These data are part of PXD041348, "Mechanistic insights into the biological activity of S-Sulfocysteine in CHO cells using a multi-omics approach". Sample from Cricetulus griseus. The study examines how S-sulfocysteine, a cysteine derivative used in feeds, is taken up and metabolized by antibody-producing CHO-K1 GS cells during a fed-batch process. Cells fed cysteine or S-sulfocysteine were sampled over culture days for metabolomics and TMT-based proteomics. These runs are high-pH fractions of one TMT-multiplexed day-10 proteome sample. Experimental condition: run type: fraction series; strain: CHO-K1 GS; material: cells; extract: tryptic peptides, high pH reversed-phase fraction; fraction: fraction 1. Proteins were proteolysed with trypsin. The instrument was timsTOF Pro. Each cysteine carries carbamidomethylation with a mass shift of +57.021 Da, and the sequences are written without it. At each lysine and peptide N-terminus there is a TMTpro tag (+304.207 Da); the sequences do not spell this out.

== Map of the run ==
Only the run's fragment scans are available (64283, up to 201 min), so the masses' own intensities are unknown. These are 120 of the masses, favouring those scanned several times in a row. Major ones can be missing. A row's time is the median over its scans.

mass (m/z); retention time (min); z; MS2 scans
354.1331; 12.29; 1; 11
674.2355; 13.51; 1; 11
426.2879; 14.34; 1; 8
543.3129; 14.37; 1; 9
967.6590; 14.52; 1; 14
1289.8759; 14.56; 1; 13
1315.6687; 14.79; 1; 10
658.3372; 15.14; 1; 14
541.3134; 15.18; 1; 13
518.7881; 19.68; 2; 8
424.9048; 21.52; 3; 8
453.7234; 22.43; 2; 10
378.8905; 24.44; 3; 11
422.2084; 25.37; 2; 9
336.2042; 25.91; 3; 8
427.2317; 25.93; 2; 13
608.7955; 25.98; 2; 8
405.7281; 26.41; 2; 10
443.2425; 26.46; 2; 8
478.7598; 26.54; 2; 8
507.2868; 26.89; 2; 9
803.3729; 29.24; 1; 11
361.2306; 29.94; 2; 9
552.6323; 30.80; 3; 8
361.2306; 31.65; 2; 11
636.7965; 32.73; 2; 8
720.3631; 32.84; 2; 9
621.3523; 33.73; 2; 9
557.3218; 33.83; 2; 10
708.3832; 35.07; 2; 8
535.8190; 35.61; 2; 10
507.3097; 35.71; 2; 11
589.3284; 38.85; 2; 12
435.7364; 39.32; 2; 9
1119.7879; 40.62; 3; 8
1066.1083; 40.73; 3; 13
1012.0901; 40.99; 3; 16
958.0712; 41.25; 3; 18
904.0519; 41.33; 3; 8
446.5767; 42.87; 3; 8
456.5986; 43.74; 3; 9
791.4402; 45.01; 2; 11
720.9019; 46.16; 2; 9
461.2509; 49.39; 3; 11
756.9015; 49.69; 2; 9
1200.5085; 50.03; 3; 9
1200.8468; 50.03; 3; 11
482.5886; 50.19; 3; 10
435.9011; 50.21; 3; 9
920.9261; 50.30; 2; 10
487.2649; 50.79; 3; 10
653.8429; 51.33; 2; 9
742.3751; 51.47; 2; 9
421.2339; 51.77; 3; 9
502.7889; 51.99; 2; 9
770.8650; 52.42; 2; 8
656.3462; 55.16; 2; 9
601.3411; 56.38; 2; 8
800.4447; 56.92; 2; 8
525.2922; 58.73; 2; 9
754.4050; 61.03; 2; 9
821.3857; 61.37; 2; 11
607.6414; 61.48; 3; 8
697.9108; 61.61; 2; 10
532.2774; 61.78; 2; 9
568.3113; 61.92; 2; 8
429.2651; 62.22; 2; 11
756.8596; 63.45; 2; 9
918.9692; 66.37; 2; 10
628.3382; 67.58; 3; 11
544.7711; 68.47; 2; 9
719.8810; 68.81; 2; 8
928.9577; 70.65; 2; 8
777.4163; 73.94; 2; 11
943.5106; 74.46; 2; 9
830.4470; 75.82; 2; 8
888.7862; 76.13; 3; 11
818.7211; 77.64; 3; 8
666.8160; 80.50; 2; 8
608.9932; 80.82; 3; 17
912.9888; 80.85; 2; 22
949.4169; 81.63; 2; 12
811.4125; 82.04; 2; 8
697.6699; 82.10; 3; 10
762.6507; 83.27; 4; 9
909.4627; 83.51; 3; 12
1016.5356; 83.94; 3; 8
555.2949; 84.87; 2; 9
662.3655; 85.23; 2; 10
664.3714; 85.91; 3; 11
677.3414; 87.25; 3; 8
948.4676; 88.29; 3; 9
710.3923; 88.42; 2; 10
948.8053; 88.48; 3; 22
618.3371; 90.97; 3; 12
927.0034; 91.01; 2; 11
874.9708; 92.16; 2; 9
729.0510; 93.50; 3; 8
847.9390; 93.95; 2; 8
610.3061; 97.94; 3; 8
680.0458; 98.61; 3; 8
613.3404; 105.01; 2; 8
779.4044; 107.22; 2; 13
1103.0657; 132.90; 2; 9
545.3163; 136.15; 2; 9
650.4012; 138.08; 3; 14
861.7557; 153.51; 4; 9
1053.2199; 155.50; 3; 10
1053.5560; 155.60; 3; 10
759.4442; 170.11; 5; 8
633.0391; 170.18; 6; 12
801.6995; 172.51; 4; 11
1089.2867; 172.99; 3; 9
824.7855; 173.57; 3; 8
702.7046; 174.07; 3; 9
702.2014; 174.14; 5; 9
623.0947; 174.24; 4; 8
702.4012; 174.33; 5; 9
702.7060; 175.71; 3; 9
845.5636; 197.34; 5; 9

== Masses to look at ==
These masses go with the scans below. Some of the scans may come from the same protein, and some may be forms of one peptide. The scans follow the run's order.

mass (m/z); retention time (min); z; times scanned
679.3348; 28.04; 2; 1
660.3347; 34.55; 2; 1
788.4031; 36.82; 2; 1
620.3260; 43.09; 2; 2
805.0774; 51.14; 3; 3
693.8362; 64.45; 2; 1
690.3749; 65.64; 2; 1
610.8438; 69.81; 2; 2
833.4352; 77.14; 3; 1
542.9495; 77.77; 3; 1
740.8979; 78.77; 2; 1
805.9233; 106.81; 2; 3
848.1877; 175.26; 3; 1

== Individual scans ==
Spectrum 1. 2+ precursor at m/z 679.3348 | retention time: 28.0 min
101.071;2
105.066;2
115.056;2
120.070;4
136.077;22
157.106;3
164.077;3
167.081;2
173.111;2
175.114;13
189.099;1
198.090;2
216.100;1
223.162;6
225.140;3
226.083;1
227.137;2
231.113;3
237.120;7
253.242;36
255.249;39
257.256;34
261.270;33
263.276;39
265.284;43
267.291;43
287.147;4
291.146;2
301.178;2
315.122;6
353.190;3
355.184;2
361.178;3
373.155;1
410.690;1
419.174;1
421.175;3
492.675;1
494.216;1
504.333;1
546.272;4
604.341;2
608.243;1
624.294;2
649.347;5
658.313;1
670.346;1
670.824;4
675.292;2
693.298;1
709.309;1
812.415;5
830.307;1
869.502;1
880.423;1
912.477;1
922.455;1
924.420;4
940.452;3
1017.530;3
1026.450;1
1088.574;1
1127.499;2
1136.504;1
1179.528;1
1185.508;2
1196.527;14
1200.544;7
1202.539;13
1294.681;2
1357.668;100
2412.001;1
Suggested sequence: ESQYQENR
Estimated confidence: 0.90
Peak labels:
precursor	1357.668
Y immonium	136.077
b3	649.347
b4	812.415
y7	924.420
precursor-NH3^2	670.824
y4	546.272
b5	940.452
Q immonium	101.071
a5	912.477
b5-H2O	922.455
y6-NH3^2	410.690

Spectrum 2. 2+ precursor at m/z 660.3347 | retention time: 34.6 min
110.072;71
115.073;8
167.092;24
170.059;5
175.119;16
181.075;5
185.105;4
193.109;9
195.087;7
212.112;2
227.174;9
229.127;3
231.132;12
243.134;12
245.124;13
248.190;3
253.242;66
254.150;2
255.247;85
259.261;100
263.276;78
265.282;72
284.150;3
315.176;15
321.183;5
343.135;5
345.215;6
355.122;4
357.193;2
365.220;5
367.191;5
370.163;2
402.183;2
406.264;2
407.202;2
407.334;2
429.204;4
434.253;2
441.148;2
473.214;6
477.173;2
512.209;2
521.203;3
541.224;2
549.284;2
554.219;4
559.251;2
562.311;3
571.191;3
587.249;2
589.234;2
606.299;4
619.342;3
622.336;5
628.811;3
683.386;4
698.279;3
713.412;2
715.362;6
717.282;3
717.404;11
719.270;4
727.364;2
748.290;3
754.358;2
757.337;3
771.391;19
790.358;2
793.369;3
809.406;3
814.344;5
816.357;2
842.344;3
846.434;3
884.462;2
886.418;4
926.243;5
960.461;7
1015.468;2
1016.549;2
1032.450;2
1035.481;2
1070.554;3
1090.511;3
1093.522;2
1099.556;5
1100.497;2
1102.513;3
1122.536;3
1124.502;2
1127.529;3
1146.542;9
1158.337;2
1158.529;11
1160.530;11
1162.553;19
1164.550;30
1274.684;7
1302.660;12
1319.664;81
Suggested sequence: EDGHMVTAR
Estimated confidence: 0.90
Peak labels:
precursor	1319.664
H immonium	110.072
y7	771.391
y1	175.119
b3	606.299
y8	886.418
y2-NH3	229.127
b8-H2O	1127.529
b2	549.284
y7-NH3	754.358
b1	434.253
a1	406.264

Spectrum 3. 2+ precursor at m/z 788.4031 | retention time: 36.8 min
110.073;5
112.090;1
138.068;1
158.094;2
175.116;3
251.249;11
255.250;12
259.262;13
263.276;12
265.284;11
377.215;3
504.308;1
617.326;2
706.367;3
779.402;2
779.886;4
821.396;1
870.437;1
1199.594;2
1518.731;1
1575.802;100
Suggested sequence: GAANHDLTDTTR
Estimated confidence: 0.90
Peak labels:
precursor	1575.802
H immonium	110.073
precursor-NH3^2	779.886
y6	706.367
y3	377.215
y1	175.116
precursor-H2O^2	779.402
y1-NH3	158.094
b9	1199.594
b6	870.437
y7	821.396
b3	504.308

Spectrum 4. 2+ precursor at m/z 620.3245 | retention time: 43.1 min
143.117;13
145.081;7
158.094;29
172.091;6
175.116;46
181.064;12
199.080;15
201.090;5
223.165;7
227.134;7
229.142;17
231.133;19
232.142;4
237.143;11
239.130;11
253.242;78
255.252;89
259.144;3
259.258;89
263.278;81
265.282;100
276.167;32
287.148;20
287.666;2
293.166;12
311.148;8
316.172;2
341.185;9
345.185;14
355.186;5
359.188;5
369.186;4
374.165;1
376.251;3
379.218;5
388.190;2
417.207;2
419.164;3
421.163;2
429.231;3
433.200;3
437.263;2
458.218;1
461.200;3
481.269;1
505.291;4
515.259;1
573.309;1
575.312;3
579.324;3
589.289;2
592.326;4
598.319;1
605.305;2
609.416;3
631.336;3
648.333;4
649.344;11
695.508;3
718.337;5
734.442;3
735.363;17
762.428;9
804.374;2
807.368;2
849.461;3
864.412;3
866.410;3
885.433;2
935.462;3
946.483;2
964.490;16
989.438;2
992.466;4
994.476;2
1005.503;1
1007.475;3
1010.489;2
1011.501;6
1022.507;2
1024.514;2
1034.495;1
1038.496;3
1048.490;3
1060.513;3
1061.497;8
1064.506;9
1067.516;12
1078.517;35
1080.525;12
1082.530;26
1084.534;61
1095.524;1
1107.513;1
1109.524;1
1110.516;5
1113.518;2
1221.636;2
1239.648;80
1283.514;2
Suggested sequence: AESGLSDTR
Estimated confidence: 0.99
Peak labels:
precursor	1239.648
y1	175.116
y2	276.167
y1-NH3	158.094
y5-H2O^2	287.148
y7	735.363
b7	964.490
b4	649.344
b5	762.428
y7-NH3	718.337
b2	505.291
b3	592.326
y6	648.333
y8	864.412
b6	849.461
y2-NH3	259.144
y4-NH3	461.200
b4-H2O	631.336
b1	376.251
b7-H2O	946.483
y3-NH3	374.165
y5-H2O	573.309

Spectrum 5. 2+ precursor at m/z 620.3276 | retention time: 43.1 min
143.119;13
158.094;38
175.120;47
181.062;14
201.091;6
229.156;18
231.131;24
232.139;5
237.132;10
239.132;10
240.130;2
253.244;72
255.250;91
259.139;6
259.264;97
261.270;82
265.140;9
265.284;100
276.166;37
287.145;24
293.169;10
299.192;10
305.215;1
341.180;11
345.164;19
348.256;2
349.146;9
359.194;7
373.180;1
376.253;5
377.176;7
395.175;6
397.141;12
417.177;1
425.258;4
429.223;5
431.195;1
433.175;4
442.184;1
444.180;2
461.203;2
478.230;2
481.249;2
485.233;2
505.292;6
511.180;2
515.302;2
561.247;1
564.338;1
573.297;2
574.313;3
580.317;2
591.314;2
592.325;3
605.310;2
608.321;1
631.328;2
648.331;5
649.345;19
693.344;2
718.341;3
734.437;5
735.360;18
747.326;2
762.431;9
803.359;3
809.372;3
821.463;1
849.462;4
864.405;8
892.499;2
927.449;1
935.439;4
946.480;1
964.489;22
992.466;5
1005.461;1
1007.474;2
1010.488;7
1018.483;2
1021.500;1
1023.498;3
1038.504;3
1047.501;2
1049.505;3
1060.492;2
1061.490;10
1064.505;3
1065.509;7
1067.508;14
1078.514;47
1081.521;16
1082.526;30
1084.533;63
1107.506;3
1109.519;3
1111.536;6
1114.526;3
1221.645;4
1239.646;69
Same precursor as scan 4 and at about the same time. The peaks in common include scan 4's b5, b6, b7, y1, y2, y6, y7 and y8.
Suggested sequence: AESGLSDTR
Estimated confidence: 0.99
Peak labels:
precursor	1239.646
y1	175.120
y1-NH3	158.094
y2	276.166
b7	964.489
b4	649.345
y7	735.360
b5	762.431
y8	864.405
y2-NH3	259.139
b2	505.292
b1	376.253
a5	734.437
y6	648.331
b6	849.462
y7-NH3	718.341
b3-H2O	574.313
b3	592.325
b4-H2O	631.328
y5-H2O	573.297
y4	478.230
y5	591.314
y4-NH3	461.203
a1	348.256
a3	564.338
cleaved tag	305.215
b7-H2O	946.480
y3-H2O	373.180
a6	821.463

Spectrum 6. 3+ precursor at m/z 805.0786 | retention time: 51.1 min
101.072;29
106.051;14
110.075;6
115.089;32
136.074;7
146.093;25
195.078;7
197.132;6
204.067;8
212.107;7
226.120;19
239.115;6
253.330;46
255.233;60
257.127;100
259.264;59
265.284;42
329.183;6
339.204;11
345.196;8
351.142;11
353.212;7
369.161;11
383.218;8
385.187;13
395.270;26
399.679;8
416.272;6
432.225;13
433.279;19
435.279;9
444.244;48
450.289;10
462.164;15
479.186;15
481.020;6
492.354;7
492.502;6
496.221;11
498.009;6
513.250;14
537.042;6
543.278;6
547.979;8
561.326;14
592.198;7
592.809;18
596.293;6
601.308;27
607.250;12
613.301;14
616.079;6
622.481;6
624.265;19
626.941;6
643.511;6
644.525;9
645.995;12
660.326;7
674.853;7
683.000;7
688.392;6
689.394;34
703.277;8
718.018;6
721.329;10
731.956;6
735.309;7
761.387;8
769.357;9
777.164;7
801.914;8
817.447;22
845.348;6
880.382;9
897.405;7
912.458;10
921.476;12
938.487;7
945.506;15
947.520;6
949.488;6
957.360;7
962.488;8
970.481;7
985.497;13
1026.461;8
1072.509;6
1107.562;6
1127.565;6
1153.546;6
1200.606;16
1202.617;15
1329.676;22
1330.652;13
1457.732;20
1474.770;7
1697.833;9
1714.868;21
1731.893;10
Suggested sequence: QQQQQQQQQQQQQPQLS
Estimated confidence: 0.99
Peak labels:
y4	444.244
b3	689.394
Q immonium	101.072
b8	1329.676
b4	817.447
b9	1457.732
b1	433.279
b5	945.506
b2	561.326
y1	106.051
y8-H2O	938.487
y3-H2O	329.183

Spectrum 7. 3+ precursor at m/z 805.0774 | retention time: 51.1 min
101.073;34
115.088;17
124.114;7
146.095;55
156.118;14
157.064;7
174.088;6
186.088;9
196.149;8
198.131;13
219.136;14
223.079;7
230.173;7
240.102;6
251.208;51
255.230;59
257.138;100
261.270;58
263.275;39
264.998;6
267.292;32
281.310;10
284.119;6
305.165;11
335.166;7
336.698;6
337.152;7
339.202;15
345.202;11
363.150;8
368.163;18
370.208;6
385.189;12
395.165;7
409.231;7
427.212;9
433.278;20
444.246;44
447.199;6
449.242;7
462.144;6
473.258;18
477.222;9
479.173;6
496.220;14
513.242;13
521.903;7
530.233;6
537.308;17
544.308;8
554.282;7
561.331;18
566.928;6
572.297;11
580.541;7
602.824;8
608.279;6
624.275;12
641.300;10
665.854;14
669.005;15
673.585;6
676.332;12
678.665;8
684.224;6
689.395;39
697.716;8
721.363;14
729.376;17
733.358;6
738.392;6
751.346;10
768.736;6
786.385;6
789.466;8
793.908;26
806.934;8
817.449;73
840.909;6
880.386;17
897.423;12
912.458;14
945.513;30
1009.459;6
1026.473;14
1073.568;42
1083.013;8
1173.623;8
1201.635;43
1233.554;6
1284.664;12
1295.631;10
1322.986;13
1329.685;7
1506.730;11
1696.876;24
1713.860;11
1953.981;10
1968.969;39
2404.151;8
Same precursor as scan 6 and at about the same time. Shared peaks include that scan's b1, b2, b3, b4, b5, b8 and y4.
Suggested sequence: QQQQQQQQQQQQQPQLS
Estimated confidence: 0.99
Peak labels:
b4	817.449
y4	444.246
b7	1201.635
b6	1073.568
b3	689.395
b5	945.513
b1	433.278
b2	561.331
PQL internal	339.202
y2	219.136
QQQQ internal	513.242
y5	572.297
b11	1713.860
y4-NH3	427.212
b2-NH3	544.308
b8	1329.685

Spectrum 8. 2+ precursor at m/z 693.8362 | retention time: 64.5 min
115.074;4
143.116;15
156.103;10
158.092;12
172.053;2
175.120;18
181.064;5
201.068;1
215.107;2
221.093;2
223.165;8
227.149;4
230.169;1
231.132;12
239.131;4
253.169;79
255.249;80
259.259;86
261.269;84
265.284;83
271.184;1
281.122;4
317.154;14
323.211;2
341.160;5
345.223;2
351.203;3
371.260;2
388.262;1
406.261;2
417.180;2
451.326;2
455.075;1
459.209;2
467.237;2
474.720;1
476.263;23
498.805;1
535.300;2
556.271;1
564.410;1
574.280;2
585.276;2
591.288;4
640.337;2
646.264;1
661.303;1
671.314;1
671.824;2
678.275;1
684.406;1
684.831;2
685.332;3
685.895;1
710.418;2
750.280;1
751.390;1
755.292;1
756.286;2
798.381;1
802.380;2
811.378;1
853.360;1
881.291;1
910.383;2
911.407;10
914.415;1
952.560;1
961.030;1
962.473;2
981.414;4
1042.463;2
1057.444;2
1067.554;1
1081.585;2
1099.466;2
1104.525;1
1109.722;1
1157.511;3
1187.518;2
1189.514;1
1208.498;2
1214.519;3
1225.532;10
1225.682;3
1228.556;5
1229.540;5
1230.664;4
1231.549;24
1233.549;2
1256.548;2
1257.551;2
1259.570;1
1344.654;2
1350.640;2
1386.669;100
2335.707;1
Suggested sequence: TECTDMGLR
Estimated confidence: 0.90
Peak labels:
precursor	1386.669
y4	476.263
y1	175.120
y1-NH3	158.092
b5	911.407
y5	591.288
y8	981.414
precursor-NH3^2	685.332
b2	535.300
b7	1099.466
precursor-H2O^2	684.831
b1	406.261
y3	345.223

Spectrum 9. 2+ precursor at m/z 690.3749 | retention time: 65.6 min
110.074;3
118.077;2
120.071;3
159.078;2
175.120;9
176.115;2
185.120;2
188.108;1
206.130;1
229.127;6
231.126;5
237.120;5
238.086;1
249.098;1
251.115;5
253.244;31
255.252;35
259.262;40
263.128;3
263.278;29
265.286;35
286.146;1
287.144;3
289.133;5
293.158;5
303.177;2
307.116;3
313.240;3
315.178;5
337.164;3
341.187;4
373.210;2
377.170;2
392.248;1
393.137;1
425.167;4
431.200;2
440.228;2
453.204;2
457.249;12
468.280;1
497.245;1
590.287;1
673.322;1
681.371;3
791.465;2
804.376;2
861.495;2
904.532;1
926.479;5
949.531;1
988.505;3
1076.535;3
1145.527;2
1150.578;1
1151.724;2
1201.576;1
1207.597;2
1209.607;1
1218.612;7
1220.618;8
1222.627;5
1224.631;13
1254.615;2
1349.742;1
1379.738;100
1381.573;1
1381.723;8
Suggested sequence: SALDVASEQR
Estimated confidence: 0.90
Peak labels:
precursor	1379.738
y1	175.120
y9	988.505
precursor-H2O^2	681.371
y2	303.177
b6	861.495
y7	804.376
y2-NH3	286.146
y5	590.287
b1	392.248

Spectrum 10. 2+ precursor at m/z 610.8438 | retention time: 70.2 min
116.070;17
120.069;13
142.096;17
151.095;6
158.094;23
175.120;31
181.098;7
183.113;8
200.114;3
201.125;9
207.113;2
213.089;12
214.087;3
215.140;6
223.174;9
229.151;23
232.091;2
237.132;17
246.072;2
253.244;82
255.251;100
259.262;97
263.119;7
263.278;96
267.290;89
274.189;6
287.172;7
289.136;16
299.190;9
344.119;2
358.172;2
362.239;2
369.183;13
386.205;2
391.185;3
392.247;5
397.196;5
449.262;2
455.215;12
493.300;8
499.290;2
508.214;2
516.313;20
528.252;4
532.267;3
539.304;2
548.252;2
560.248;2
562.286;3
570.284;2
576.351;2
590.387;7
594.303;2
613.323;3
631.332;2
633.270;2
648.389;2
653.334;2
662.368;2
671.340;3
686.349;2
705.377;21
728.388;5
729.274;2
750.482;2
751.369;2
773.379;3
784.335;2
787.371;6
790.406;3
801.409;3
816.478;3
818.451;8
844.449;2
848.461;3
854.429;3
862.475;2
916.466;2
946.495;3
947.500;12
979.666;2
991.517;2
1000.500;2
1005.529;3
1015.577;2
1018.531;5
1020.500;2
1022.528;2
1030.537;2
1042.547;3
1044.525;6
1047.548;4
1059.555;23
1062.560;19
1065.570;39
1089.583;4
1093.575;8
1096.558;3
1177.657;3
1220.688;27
Suggested sequence: STPDLEVR
Estimated confidence: 0.90
Peak labels:
y1	175.120
precursor	1220.688
y1-NH3	158.094
b4	705.377
y4	516.313
b6	947.500
b5	818.451
b2	493.300
y2	274.189
b1	392.247
y6	728.388
y5-H2O	613.323
y3-NH3	386.205
y4-NH3	499.290
y5	631.332

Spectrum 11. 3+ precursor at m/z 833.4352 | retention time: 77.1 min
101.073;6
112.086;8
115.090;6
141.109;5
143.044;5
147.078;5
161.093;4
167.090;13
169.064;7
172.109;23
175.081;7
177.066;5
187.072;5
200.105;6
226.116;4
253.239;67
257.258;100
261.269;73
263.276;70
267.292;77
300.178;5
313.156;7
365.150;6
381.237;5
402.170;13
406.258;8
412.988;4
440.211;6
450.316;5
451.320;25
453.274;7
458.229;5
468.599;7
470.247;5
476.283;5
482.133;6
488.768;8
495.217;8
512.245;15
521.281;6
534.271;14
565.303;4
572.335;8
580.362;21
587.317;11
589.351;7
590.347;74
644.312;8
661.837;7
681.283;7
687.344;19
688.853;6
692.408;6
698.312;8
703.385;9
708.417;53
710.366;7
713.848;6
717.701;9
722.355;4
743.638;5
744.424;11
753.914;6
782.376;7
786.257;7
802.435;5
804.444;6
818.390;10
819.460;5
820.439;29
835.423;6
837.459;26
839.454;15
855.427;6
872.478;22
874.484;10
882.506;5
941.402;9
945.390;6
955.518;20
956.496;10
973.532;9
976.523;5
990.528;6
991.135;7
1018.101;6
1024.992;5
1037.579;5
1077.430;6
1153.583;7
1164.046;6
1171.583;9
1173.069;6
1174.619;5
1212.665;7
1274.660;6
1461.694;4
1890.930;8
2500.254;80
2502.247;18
Suggested sequence: TPSPGQTQADSSSLEQEK
Estimated confidence: 0.99
Peak labels:
b3	590.347
y3	708.417
y4-NH3	820.439
y4	837.459
y1	451.320
b6	872.478
y2	580.362
b7-H2O	955.518
PGQTQ internal	512.245
b5	744.424
b7-NH3	956.496
b7	973.532
b1	406.258
y15-H2O	1890.930
b3-H2O	572.335
y6	1037.579
y4-H2O	819.460
b12	1461.694

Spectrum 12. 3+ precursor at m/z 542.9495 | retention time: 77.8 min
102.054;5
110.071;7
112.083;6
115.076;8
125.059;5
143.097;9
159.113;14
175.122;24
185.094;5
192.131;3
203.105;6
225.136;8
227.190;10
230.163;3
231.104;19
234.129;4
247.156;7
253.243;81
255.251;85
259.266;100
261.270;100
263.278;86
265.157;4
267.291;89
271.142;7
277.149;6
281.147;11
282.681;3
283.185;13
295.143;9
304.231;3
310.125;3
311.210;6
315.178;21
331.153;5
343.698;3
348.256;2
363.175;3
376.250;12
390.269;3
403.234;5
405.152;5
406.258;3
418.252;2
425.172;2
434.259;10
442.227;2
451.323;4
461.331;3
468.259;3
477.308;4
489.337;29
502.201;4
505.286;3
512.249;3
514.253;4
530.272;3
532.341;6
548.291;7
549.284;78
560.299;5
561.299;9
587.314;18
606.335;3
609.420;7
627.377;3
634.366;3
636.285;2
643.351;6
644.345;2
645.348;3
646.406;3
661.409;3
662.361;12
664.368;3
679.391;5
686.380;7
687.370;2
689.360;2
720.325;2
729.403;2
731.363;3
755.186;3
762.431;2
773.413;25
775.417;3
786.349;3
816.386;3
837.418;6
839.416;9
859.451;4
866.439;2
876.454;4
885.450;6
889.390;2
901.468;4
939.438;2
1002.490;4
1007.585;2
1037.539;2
Suggested sequence: EDIQSVM[+15.9949]TEVR
Estimated confidence: 0.90
Peak labels:
b2	549.284
b4-NH3	773.413
y1	175.122
y5-CH4SO	587.314
b3	662.361
b1	434.259
y7	837.418
E immonium	102.054
y3	403.234
b5-H2O	859.451
a3	634.366
a1	406.258
b3-H2O	644.345

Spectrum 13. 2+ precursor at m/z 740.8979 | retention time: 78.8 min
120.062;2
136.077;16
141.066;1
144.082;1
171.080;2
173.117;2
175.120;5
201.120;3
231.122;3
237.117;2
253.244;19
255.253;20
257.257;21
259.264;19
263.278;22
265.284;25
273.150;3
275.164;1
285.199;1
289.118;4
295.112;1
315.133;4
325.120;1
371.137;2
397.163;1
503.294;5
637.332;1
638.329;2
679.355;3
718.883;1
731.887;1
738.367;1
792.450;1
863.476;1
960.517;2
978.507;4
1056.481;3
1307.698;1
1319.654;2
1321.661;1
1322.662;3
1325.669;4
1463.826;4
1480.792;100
Suggested sequence: SEASLADLNTR
Estimated confidence: 0.85
Peak labels:
precursor	1480.792
y1	175.120
y4	503.294
b7	978.507
b4	679.355
y9	960.517
b5	792.450
b6	863.476
precursor-H2O^2	731.887

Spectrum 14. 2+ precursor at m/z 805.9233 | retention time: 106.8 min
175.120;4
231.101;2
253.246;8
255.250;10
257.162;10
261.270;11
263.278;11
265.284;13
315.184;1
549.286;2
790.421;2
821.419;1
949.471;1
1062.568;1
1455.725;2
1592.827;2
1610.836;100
Against scan 12, this peptide measures about 15.99 Da lighter. The peaks in common include that scan's b2 and y1. Moved by the same mass: scan 12's y7 to 821.419.
Suggested sequence: EDIQSVMTEVR
Estimated confidence: 0.90
Peak labels:
precursor	1610.836
y2-NH3	257.162
y1	175.120
b2	549.286
b4	790.421
y9	1062.568
y8	949.471
y7	821.419

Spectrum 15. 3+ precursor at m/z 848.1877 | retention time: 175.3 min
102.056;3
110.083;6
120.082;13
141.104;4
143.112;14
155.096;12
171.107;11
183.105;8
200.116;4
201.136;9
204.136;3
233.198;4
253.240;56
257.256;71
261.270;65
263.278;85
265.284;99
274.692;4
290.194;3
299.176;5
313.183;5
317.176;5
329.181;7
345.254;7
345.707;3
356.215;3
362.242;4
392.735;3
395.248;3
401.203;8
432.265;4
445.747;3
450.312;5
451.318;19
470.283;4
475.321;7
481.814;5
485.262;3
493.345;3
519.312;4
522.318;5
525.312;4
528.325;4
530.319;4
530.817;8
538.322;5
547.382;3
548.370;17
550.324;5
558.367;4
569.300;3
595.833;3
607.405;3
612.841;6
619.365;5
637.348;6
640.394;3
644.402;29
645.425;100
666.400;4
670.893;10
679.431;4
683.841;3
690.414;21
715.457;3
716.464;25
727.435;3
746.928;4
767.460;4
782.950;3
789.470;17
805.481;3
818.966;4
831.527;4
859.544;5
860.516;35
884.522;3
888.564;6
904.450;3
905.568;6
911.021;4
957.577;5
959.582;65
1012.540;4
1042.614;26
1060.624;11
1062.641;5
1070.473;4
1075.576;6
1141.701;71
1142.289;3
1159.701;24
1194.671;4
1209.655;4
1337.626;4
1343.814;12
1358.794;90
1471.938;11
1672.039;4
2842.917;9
Suggested sequence: GLSQVAVTVQALLELAPPK
Estimated confidence: 0.99
Peak labels:
y3	645.425
b11	1358.794
b9-H2O	1141.701
b7	959.582
b6	860.516
b8-H2O	1042.614
y4	716.464
b9	1159.701
b4	690.414
y1	451.318
y2	548.370
b5	789.470
b8	1060.624
b2	475.321
LSQ internal	329.181
b1	362.242
y2^2	274.692
LLE internal	356.215
E immonium	102.056

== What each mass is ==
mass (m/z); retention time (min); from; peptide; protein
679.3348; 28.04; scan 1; ESQYQENR; Lrch3
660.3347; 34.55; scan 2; EDGHMVTAR; Mtarc2
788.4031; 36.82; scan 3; GAANHDLTDTTR; Lrch3
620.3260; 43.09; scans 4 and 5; AESGLSDTR; Them6
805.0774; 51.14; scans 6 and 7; QQQQQQQQQQQQQPQLS; Lrch3
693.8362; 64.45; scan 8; TECTDMGLR; Mtarc2
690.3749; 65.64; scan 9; SALDVASEQR; Myotubularin-related protein 5 (G3I2W1)
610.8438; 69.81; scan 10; STPDLEVR; Copb1
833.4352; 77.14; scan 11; TPSPGQTQADSSSLEQEK; Myotubularin-related protein 5 (G3I2W1)
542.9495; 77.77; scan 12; EDIQSVM[+15.9949]TEVR; Copb1
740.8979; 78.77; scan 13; SEASLADLNTR; Mtarc2
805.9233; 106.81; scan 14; EDIQSVMTEVR; Copb1
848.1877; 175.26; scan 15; GLSQVAVTVQALLELAPPK; Lrch3

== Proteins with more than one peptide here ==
- Scans 1, 3, 6, 7 and 15: 4 peptides of DISP complex protein LRCH3 isoform X2 (Lrch3, A0A8C2MAL8). These scans cover residues 75-86, 351-358 and 742-777 of its 779 residues.
- Scans 2, 8 and 13: 3 peptides of Mitochondrial amidoxime reducing component 2 (Mtarc2, A0A3L7HI52). These scans cover residues 76-84, 98-106 and 218-228 of its 338 residues.
- Scans 9 and 11: 2 peptides of Myotubularin-related protein 5 (I79_017756, G3I2W1). These scans cover residues 877-886 and 1381-1398 of its 2071 residues.
- Scans 10, 12 and 14: 2 peptides of Coatomer subunit beta (Copb1, A0A8C2MCC1). These scans cover residues 330-337 and 470-480 of its 953 residues.